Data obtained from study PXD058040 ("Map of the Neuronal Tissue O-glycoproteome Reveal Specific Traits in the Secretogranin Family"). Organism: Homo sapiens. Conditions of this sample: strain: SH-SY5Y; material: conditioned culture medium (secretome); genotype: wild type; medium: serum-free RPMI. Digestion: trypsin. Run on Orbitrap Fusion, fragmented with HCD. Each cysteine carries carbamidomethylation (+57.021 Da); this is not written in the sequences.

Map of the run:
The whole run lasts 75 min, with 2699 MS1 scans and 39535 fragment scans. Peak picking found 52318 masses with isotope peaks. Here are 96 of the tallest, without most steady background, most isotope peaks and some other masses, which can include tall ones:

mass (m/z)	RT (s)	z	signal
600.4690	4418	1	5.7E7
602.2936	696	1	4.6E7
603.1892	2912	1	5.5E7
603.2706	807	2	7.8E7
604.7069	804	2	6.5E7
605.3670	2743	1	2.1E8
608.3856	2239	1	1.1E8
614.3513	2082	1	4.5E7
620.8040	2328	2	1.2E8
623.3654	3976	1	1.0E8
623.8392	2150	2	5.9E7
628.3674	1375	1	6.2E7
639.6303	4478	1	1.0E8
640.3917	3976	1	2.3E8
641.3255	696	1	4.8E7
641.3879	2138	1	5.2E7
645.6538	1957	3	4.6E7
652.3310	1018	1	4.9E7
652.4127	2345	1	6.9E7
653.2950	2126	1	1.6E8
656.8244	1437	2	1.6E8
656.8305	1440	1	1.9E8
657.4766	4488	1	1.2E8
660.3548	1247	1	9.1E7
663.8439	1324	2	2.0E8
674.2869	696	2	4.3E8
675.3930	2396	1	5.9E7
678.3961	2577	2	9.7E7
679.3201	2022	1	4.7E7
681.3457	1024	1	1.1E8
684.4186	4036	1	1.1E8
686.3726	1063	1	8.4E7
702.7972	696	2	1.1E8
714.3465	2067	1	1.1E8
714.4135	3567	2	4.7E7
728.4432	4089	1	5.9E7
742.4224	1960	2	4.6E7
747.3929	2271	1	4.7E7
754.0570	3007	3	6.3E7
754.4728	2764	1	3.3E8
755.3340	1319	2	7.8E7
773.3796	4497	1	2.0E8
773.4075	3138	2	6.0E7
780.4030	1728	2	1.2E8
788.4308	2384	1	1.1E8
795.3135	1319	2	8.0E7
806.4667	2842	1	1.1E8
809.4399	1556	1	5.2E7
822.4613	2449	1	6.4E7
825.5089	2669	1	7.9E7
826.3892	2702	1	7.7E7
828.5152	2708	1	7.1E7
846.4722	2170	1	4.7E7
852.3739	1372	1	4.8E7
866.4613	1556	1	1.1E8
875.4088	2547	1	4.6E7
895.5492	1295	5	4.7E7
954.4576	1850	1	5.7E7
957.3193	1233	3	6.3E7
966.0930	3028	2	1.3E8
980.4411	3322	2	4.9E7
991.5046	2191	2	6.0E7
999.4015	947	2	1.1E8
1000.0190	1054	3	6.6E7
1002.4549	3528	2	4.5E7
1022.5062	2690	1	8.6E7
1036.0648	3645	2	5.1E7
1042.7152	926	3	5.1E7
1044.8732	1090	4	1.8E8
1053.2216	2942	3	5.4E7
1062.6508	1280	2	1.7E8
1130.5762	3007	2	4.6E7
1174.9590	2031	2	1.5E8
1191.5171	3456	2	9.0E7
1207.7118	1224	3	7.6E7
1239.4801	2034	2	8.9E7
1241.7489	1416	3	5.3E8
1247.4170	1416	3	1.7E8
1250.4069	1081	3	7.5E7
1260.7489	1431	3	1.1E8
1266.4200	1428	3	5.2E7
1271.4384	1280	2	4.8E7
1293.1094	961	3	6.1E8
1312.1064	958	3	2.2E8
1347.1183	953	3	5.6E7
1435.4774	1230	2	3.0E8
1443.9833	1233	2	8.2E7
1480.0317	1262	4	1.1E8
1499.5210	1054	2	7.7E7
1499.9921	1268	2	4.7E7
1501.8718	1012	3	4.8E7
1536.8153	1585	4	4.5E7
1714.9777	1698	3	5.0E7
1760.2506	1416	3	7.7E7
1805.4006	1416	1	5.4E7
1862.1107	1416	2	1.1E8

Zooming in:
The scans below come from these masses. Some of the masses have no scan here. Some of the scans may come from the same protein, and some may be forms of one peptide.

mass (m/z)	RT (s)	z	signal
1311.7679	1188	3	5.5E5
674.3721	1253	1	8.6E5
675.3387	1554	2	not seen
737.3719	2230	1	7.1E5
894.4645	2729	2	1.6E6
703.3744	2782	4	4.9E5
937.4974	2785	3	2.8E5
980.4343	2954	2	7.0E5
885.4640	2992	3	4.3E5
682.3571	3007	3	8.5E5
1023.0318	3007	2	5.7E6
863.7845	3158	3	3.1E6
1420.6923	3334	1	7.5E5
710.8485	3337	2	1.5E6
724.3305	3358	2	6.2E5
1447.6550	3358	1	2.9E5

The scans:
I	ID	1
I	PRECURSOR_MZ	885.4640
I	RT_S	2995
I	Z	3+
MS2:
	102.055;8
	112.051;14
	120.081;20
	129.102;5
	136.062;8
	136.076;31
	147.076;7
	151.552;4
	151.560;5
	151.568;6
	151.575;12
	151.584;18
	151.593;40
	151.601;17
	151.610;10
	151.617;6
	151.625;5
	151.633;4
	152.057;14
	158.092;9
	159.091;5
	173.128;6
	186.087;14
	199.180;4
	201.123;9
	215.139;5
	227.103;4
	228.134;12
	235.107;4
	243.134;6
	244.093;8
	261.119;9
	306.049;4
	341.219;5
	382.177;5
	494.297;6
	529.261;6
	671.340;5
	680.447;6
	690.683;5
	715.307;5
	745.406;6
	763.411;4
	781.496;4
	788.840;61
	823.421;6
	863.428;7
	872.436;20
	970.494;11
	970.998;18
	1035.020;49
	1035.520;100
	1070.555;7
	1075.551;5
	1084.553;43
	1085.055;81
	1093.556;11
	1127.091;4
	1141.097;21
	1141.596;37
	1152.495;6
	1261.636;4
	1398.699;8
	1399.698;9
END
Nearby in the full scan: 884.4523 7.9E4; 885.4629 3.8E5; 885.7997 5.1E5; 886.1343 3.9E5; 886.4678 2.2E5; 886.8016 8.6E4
Fragment assignments: 147.076 -> y2, 261.119 -> y3, 235.107 -> b2, 382.177 -> b3, 745.406 -> b6, 1093.556 -> b9, 1261.636 -> b11, 1398.699 -> b12, 872.436 -> b15++, 970.494 -> b17++, 1035.020 -> b18++, 1084.553 -> b19++, 1141.097 -> b20++, 244.093 -> y3-NH3, 863.428 -> b15-H2O++, 341.219 -> int(LIN), 671.340 -> int(PTFPVE), 102.055 -> Imm-E, 120.081 -> Imm-F, 136.076 -> Imm-Y, 970.998 -> b17++ isotope, 1035.520 -> b18++ isotope, 1085.055 -> b19++ isotope, 1141.596 -> b20++ isotope, 1399.698 -> b12 isotope
Peptide matches:
- YAFLLHGYQPAHPTFPVEVLINAG 0.99

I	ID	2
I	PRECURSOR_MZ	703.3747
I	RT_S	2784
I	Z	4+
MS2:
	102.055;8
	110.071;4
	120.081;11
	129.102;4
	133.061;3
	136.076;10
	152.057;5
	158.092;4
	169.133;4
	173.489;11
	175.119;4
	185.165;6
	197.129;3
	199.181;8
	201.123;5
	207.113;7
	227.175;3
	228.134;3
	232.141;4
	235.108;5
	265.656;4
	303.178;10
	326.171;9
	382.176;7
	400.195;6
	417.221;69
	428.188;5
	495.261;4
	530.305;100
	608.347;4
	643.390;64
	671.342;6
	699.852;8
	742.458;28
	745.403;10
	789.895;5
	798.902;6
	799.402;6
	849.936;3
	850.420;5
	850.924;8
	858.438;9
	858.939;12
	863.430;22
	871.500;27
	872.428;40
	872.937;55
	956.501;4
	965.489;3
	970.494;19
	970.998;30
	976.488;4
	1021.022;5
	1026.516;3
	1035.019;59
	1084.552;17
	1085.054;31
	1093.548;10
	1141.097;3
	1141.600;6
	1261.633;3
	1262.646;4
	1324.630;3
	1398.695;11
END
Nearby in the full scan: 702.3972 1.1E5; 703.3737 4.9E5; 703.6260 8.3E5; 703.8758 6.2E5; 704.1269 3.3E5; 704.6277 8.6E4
Compared with scan 1, this peptide measures about 156.10 Da heavier. The peaks in common include scan 1's b9, b11, b12, b15++, b17++, b18++, b19++ and b20++. Shifted by that mass: scan 1's y2 to 303.178 (y3 here), y3 to 417.221 (y4 here).
Fragment assignments: 175.119 -> y1, 232.141 -> y2, 303.178 -> y3, 417.221 -> y4, 530.305 -> y5, 265.656 -> y5++, 643.390 -> y6, 742.458 -> y7, 871.500 -> y8, 235.108 -> b2, 382.176 -> b3, 495.261 -> b4, 608.347 -> b5, 745.403 -> b6, 965.489 -> b8, 1093.548 -> b9, 1261.633 -> b11, 1398.695 -> b12, 699.852 -> b12++, 798.902 -> b14++, 872.428 -> b15++, 970.494 -> b17++, 1035.019 -> b18++, 1084.552 -> b19++, 1141.097 -> b20++, 158.092 -> y1-NH3, 400.195 -> y4-NH3, 789.895 -> b14-H2O++, 863.430 -> b15-H2O++, 207.113 -> a2, 169.133 -> int(PV-CO), 197.129 -> int(PV), 199.181 -> int(LL-CO), 227.175 -> int(LL), 228.134 -> int(IN), 326.171 -> int(PVE), 671.342 -> int(PTFPVE), 102.055 -> Imm-E, 110.071 -> Imm-H, 120.081 -> Imm-F, 136.076 -> Imm-Y, 799.402 -> b14++ isotope, 872.937 -> b15++ isotope, 970.998 -> b17++ isotope, 1085.054 -> b19++ isotope, 1141.600 -> b20++ isotope, 1262.646 -> b11 isotope
Peptide matches:
- YAFLLHGYQPAHPTFPVEVLINAGR 0.99

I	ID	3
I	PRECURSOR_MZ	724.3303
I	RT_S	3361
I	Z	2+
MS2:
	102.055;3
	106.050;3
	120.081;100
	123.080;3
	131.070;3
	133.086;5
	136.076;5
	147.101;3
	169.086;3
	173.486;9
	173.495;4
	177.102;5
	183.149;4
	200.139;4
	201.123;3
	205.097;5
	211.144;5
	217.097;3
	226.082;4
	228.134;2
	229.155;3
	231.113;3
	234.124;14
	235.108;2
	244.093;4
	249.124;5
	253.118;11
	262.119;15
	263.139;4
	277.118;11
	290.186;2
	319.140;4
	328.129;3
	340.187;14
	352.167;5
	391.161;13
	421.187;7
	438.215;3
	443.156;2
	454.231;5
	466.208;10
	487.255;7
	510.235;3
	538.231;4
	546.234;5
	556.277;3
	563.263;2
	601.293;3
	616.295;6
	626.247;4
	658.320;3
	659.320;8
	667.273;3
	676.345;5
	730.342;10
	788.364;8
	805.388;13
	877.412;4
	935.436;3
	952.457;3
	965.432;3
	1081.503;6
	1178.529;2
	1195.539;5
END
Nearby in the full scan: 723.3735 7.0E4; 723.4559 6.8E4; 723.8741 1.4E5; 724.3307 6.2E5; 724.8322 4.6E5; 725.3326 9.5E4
Fragment assignments: 106.050 -> y1, 253.118 -> y2, 205.097 -> b2, 352.167 -> b3, 466.208 -> b4, 563.263 -> b5, 676.345 -> b6, 805.388 -> b7, 952.457 -> b8, 1081.503 -> b9, 1195.539 -> b10, 235.108 -> y2-H2O, 626.247 -> y5-NH3, 965.432 -> y8-NH3, 546.234 -> b5-NH3, 659.320 -> b6-NH3, 788.364 -> b7-NH3, 935.436 -> b8-NH3, 177.102 -> a2, 438.215 -> a4, 183.149 -> int(PL-CO), 211.144 -> int(PL), 226.082 -> int(EN-H2O), 234.124 -> int(FN-CO), 244.093 -> int(EN), 249.124 -> int(EF-CO), 262.119 -> int(FN), 277.118 -> int(EF), 319.140 -> int(GFN), 340.187 -> int(PLE), 391.161 -> int(FEN), 454.231 -> int(NPLE), 487.255 -> int(PLEF), 538.231 -> int(FENF), 616.295 -> int(PLEFE), 730.342 -> int(PLEFEN), 102.055 -> Imm-E, 120.081 -> Imm-F
Peptide matches:
- FGFNPLEFENFS 0.99

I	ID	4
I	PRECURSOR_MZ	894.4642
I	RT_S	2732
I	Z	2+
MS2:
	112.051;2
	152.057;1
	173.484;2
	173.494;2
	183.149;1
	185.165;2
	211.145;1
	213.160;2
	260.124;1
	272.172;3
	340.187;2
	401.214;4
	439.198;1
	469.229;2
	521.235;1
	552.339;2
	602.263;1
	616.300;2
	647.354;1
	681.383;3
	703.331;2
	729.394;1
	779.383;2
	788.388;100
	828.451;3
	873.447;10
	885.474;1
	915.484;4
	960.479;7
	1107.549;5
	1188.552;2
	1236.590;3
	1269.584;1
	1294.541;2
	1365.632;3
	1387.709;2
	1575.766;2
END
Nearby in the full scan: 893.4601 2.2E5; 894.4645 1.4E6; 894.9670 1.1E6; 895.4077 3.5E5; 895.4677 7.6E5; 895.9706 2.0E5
Fragment assignments: 272.172 -> y2, 401.214 -> y3, 647.354 -> y5, 873.447 -> y7, 960.479 -> y8, 1107.549 -> y9, 1236.590 -> y10, 1365.632 -> y11, 1575.766 -> y13, 788.388 -> y13++, 213.160 -> b2, 552.339 -> b5, 681.383 -> b6, 828.451 -> b7, 915.484 -> b8, 1387.709 -> b12, 779.383 -> y13-H2O++, 185.165 -> a2, 183.149 -> int(PI-CO), 211.145 -> int(PI), 340.187 -> int(PIE), 469.229 -> int(PIEE), 616.300 -> int(PIEEF), 703.331 -> int(PIEEFS)
Peptide matches:
- LVPIEEFSPEFVEPR 0.99

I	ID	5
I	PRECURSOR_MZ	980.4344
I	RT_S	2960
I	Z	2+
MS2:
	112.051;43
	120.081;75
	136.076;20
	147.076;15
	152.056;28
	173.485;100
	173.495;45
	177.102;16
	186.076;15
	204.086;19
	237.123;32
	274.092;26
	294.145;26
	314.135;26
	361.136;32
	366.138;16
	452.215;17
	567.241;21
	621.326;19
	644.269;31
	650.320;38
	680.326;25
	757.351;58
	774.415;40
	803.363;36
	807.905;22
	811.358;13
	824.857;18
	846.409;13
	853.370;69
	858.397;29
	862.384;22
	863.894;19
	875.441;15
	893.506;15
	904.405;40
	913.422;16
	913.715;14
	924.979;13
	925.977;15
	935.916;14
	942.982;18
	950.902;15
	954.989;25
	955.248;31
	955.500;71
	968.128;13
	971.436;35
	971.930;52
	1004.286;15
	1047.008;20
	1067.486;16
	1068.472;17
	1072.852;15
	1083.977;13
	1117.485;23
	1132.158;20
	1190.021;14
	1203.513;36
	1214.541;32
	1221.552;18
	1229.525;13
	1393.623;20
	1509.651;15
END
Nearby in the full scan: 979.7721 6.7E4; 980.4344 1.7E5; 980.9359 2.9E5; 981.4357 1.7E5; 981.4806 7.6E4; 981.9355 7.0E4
Fragment assignments: 237.123 -> y2, 294.145 -> y3, 452.215 -> y5, 567.241 -> y6, 680.326 -> y7, 1203.513 -> y12, 361.136 -> b4, 644.269 -> b6, 757.351 -> b7, 858.397 -> b8, 1117.485 -> b11, 1393.623 -> b13, 971.436 -> precursor-H2O++, 971.930 -> precursor-NH3++, 120.081 -> Imm-F, 136.076 -> Imm-Y
Peptide matches:
- STGDPWLTDGSYLDGTGFA 0.99

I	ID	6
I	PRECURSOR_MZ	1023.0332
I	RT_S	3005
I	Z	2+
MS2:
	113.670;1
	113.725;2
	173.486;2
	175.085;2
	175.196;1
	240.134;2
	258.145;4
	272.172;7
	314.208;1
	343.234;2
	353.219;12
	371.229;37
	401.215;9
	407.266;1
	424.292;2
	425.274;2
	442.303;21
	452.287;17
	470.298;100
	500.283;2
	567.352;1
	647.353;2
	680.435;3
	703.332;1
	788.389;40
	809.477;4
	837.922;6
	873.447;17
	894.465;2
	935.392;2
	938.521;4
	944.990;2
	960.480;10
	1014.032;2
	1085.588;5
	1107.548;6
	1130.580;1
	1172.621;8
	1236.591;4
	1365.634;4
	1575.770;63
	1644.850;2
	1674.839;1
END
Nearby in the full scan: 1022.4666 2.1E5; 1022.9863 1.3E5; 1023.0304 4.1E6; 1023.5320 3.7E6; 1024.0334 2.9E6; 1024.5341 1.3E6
Against scan 4, the neutral mass is about 257.14 Da heavier. Shared peaks include that scan's y5, y7, y8, y9, y10, y11, y13 and y13++. Moved by the same mass: that scan's b2 to 470.298 (b5 here), b5 to 809.477 (b8 here), b6 to 938.521 (b9 here), b7 to 1085.588 (b10 here), b8 to 1172.621 (b11 here).
Fragment assignments: 272.172 -> y2, 401.215 -> y3, 500.283 -> y4, 647.353 -> y5, 873.447 -> y7, 960.480 -> y8, 1107.548 -> y9, 1236.591 -> y10, 1365.634 -> y11, 1575.770 -> y13, 788.389 -> y13++, 1674.839 -> y14, 837.922 -> y14++, 894.465 -> y15++, 944.990 -> y16++, 258.145 -> b3, 371.229 -> b4, 470.298 -> b5, 567.352 -> b6, 680.435 -> b7, 809.477 -> b8, 938.521 -> b9, 1085.588 -> b10, 1172.621 -> b11, 1644.850 -> b15, 240.134 -> b3-H2O, 353.219 -> b4-H2O, 452.287 -> b5-H2O, 343.234 -> a4, 442.303 -> a5, 1014.032 -> precursor-H2O++, 314.208 -> int(VTL), 703.332 -> int(PIEEFS)
Peptide matches:
- GVTLVPIEEFSPEFVEPR 0.99

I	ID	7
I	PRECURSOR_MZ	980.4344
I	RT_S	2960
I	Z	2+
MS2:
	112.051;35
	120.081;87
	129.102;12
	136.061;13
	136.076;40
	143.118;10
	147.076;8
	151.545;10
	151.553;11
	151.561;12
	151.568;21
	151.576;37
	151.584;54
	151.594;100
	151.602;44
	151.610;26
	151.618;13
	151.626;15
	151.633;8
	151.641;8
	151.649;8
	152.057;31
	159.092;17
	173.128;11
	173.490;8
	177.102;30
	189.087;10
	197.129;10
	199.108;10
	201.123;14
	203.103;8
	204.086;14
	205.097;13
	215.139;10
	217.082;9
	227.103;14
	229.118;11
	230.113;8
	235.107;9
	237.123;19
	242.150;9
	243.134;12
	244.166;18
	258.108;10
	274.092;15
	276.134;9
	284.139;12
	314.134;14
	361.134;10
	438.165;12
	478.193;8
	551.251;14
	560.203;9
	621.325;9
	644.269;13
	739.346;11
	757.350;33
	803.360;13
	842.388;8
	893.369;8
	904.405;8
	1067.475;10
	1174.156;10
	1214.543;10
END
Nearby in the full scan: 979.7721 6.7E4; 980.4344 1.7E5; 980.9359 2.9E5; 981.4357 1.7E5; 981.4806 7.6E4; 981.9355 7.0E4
Same precursor as scan 5 and at about the same time. Shared peaks include that scan's b4, b6, b7 and y2.
Fragment assignments: 237.123 -> y2, 189.087 -> b2, 361.134 -> b4, 644.269 -> b6, 757.350 -> b7, 276.134 -> y3-H2O, 739.346 -> b7-H2O, 120.081 -> Imm-F, 136.076 -> Imm-Y, 159.092 -> Imm-W
Peptide matches:
- STGDPWLTDGSYLDGTGFA 0.75

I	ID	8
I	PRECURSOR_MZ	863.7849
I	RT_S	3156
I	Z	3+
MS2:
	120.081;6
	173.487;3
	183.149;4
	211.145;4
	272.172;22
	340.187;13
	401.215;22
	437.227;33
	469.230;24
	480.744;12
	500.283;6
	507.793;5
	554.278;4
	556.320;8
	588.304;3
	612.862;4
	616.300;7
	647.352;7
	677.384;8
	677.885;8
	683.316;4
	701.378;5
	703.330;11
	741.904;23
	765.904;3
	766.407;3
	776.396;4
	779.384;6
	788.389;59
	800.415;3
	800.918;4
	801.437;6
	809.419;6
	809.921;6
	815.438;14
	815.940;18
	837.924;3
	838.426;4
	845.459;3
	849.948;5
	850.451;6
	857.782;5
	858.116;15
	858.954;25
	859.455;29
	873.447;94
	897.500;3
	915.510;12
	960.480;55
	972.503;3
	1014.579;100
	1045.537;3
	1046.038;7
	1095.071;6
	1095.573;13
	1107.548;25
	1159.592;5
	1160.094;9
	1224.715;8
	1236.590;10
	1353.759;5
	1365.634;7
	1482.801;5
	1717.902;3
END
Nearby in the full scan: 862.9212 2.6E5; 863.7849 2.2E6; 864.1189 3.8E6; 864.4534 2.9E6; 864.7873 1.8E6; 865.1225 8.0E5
Compared with scan 6, the neutral mass is about 544.28 Da heavier. The peaks in common include scan 6's y5, y7, y8, y9, y10, y11, y13++ and y14++. Shifted by that mass: that scan's b4 to 915.510 (b8 here), b5 to 1014.579 (b9 here), b7 to 1224.715 (b11 here), b8 to 1353.759 (b12 here), b9 to 1482.801 (b13 here).
Fragment assignments: 272.172 -> y2, 401.215 -> y3, 500.283 -> y4, 647.352 -> y5, 776.396 -> y6, 873.447 -> y7, 437.227 -> y7++, 960.480 -> y8, 480.744 -> y8++, 1107.548 -> y9, 554.278 -> y9++, 1236.590 -> y10, 1365.634 -> y11, 683.316 -> y11++, 788.389 -> y13++, 837.924 -> y14++, 701.378 -> b6, 915.510 -> b8, 1014.579 -> b9, 507.793 -> b9++, 556.320 -> b10++, 1224.715 -> b11, 612.862 -> b11++, 1353.759 -> b12, 677.384 -> b12++, 1482.801 -> b13, 741.904 -> b13++, 815.438 -> b14++, 858.954 -> b15++, 1045.537 -> b18++, 1095.071 -> b19++, 1159.592 -> b20++, 779.384 -> y13-H2O++, 897.500 -> b8-H2O, 849.948 -> b15-H2O++, 857.782 -> precursor-H2O+++, 858.116 -> precursor-NH3+++, 183.149 -> int(PI-CO), 211.145 -> int(PI), 340.187 -> int(PIE), 469.230 -> int(PIEE), 616.300 -> int(PIEEF), 703.330 -> int(PIEEFS), 120.081 -> Imm-F, 677.885 -> b12++ isotope, 815.940 -> b14++ isotope, 838.426 -> y14++ isotope, 850.451 -> b15-H2O++ isotope, 859.455 -> b15++ isotope, 1046.038 -> b18++ isotope, 1095.573 -> b19++ isotope, 1160.094 -> b20++ isotope
Peptide matches:
- FFLHGVTLVPIEEFSPEFVEPR 0.99

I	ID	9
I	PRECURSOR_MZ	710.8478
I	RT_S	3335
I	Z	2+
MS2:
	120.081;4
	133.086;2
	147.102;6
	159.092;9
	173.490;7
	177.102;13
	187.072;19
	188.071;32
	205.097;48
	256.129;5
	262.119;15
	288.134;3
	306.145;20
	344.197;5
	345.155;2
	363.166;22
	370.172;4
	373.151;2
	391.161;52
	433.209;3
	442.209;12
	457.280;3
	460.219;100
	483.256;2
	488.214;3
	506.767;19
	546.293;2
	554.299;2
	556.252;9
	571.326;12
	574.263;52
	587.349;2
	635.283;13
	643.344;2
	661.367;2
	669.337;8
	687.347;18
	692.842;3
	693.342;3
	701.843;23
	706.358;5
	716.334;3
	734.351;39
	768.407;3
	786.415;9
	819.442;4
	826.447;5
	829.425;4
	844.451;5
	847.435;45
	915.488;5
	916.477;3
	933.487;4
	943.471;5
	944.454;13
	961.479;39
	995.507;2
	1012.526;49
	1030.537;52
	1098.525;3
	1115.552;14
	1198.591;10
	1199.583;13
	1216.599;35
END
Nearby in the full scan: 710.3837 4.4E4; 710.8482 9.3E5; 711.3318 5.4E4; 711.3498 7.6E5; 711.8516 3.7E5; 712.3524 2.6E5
Fragment assignments: 306.145 -> y2, 363.166 -> y3, 460.219 -> y4, 574.263 -> y5, 687.347 -> y6, 786.415 -> y7, 933.487 -> y8, 1030.537 -> y9, 205.097 -> b2, 262.119 -> b3, 391.161 -> b4, 488.214 -> b5, 635.283 -> b6, 734.351 -> b7, 847.435 -> b8, 961.479 -> b9, 1115.552 -> b11, 1216.599 -> b12, 288.134 -> y2-H2O, 345.155 -> y3-H2O, 442.209 -> y4-H2O, 556.252 -> y5-H2O, 669.337 -> y6-H2O, 768.407 -> y7-H2O, 1012.526 -> y9-H2O, 373.151 -> b4-H2O, 716.334 -> b7-H2O, 829.425 -> b8-H2O, 943.471 -> b9-H2O, 944.454 -> b9-NH3, 1098.525 -> b11-NH3, 1198.591 -> b12-H2O, 1199.583 -> b12-NH3, 177.102 -> a2, 706.358 -> a7, 819.442 -> a8, 701.843 -> precursor-H2O++, 187.072 -> int(GE), 256.129 -> int(PGT), 344.197 -> int(PFV), 370.172 -> int(NPGT), 457.280 -> int(PFVL), 571.326 -> int(PFVLN), 120.081 -> Imm-F, 159.092 -> Imm-W
Peptide matches:
- GFGEPFVLNPGTW 0.99

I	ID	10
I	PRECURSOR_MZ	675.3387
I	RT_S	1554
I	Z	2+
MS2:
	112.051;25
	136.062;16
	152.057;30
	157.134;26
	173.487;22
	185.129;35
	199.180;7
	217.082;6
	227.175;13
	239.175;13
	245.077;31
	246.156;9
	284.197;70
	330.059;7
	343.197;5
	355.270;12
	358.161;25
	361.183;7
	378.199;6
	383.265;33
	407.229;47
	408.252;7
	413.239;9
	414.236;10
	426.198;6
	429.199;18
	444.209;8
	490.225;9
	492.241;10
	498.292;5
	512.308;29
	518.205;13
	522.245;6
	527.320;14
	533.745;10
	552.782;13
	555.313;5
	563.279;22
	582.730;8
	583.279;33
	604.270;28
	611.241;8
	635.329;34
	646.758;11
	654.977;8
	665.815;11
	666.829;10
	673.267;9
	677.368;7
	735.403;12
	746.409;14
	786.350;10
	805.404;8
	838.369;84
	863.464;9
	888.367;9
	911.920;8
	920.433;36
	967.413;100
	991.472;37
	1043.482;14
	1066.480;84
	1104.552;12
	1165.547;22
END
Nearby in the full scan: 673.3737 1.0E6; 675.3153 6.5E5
Fragment assignments: 246.156 -> y2, 361.183 -> y3, 490.225 -> y4, 604.270 -> y5, 838.369 -> y7, 967.413 -> y8, 1066.480 -> y9, 533.745 -> y9++, 1165.547 -> y10, 583.279 -> y10++, 185.129 -> b2, 284.197 -> b3, 383.265 -> b4, 512.308 -> b5, 746.409 -> b7, 157.134 -> a2, 355.270 -> a4, 666.829 -> precursor-NH3++, 217.082 -> int(ED-CO), 245.077 -> int(ED)
Peptide matches:
- ALVVEYANEDAR 0.99

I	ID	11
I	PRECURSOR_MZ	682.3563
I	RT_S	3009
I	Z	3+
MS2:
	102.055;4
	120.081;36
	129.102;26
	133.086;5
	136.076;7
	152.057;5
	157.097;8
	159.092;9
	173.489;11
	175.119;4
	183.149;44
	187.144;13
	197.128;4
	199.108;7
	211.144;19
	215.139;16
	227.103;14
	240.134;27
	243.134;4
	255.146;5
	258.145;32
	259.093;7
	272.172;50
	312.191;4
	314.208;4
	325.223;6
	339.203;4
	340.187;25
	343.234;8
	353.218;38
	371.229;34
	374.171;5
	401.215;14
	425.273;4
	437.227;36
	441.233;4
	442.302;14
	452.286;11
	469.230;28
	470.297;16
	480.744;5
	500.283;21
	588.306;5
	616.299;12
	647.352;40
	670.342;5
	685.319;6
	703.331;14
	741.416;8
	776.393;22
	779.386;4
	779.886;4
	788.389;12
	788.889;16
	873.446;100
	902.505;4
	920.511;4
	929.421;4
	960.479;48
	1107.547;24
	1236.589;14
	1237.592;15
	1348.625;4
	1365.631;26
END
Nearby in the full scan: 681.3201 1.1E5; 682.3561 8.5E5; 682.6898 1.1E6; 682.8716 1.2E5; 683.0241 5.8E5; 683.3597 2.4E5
The same neutral mass as scan 6, in a different charge state and at about the same time. The peaks in common include that scan's y4, y5, y7, y8, y9, y10, y11 and y13++.
Fragment assignments: 175.119 -> y1, 272.172 -> y2, 401.215 -> y3, 500.283 -> y4, 647.352 -> y5, 776.393 -> y6, 873.446 -> y7, 437.227 -> y7++, 960.479 -> y8, 480.744 -> y8++, 1107.547 -> y9, 1236.589 -> y10, 1365.631 -> y11, 788.389 -> y13++, 157.097 -> b2, 258.145 -> b3, 371.229 -> b4, 470.297 -> b5, 255.146 -> y2-NH3, 779.386 -> y13-H2O++, 240.134 -> b3-H2O, 353.218 -> b4-H2O, 452.286 -> b5-H2O, 920.511 -> b9-H2O, 129.102 -> a2, 343.234 -> a4, 442.302 -> a5, 183.149 -> int(PI-CO), 187.144 -> int(TL-CO), 197.128 -> int(VP), 199.108 -> int(PE-CO), 211.144 -> int(PI), 215.139 -> int(TL), 227.103 -> int(PE), 243.134 -> int(IE), 259.093 -> int(EE), 314.208 -> int(VTL), 340.187 -> int(PIE), 374.171 -> int(PEF), 469.230 -> int(PIEE), 616.299 -> int(PIEEF), 703.331 -> int(PIEEFS), 102.055 -> Imm-E, 120.081 -> Imm-F, 779.886 -> y13-H2O++ isotope, 788.889 -> y13++ isotope, 1237.592 -> y10 isotope
Peptide matches:
- GVTLVPIEEFSPEFVEPR 0.99

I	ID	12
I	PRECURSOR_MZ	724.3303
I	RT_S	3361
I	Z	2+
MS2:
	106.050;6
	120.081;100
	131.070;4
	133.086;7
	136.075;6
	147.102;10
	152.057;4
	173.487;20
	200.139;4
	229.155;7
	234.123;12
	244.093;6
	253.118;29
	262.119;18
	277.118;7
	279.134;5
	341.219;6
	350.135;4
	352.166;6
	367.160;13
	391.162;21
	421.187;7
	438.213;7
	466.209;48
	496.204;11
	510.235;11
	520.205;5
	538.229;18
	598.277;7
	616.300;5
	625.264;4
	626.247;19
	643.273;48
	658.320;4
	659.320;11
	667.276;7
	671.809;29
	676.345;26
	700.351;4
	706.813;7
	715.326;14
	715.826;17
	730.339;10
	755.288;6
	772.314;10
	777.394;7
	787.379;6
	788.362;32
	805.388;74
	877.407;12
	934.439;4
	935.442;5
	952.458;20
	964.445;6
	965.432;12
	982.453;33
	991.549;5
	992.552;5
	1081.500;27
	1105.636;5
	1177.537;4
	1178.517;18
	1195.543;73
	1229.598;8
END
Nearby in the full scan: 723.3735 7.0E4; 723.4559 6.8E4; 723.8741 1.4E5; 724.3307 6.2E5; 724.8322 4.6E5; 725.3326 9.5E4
Same precursor as scan 3 and at about the same time. Recurring here: scan 3's b4, b6, b7, b8, b9, b10, y1 and y2.
Fragment assignments: 106.050 -> y1, 253.118 -> y2, 367.160 -> y3, 496.204 -> y4, 643.273 -> y5, 772.314 -> y6, 982.453 -> y8, 352.166 -> b3, 466.209 -> b4, 676.345 -> b6, 805.388 -> b7, 952.458 -> b8, 1081.500 -> b9, 1195.543 -> b10, 350.135 -> y3-NH3, 625.264 -> y5-H2O, 626.247 -> y5-NH3, 755.288 -> y6-NH3, 964.445 -> y8-H2O, 965.432 -> y8-NH3, 659.320 -> b6-NH3, 787.379 -> b7-H2O, 788.362 -> b7-NH3, 934.439 -> b8-H2O, 1177.537 -> b10-H2O, 1178.517 -> b10-NH3, 438.213 -> a4, 777.394 -> a7, 715.326 -> precursor-H2O++, 234.123 -> int(FN-CO), 244.093 -> int(EN), 262.119 -> int(FN), 277.118 -> int(EF), 391.162 -> int(FEN), 520.205 -> int(EFEN), 538.229 -> int(FENF), 616.300 -> int(PLEFE), 730.339 -> int(PLEFEN), 120.081 -> Imm-F, 715.826 -> precursor-H2O++ isotope, 935.442 -> b8-H2O isotope
Peptide matches:
- FGFNPLEFENFS 0.99

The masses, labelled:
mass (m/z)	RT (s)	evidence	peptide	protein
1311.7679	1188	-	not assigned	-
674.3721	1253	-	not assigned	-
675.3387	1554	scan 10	ALVVEYANEDAR	LAMA5
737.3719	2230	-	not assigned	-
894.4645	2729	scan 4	LVPIEEFSPEFVEPR	LAMA5
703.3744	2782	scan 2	YAFLLHGYQPAHPTFPVEVLINAGR	LAMA5
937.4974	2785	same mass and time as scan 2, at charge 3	YAFLLHGYQPAHPTFPVEVLINAGR	LAMA5
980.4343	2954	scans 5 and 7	STGDPWLTDGSYLDGTGFA	LAMA5
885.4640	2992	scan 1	YAFLLHGYQPAHPTFPVEVLINAG	LAMA5
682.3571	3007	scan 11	GVTLVPIEEFSPEFVEPR	LAMA5
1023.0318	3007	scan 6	GVTLVPIEEFSPEFVEPR	LAMA5
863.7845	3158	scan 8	FFLHGVTLVPIEEFSPEFVEPR	LAMA5
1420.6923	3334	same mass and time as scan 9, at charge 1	GFGEPFVLNPGTW	LAMA5
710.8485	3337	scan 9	GFGEPFVLNPGTW	LAMA5
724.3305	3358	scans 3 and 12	FGFNPLEFENFS	LAMA5
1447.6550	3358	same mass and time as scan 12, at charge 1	FGFNPLEFENFS	LAMA5

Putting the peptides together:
- Scans 1, 2, 3, 4, 5, 6, 8, 9, 10, 11 and 12: 9 peptides of Laminin subunit alpha-5 (LAMA5, O15230). These scans cover residues 891-902, 984-996, 1110-1121, 1182-1203, 1299-1323 and 2934-2952 of its 3695 residues. Scan 7 may belong here too.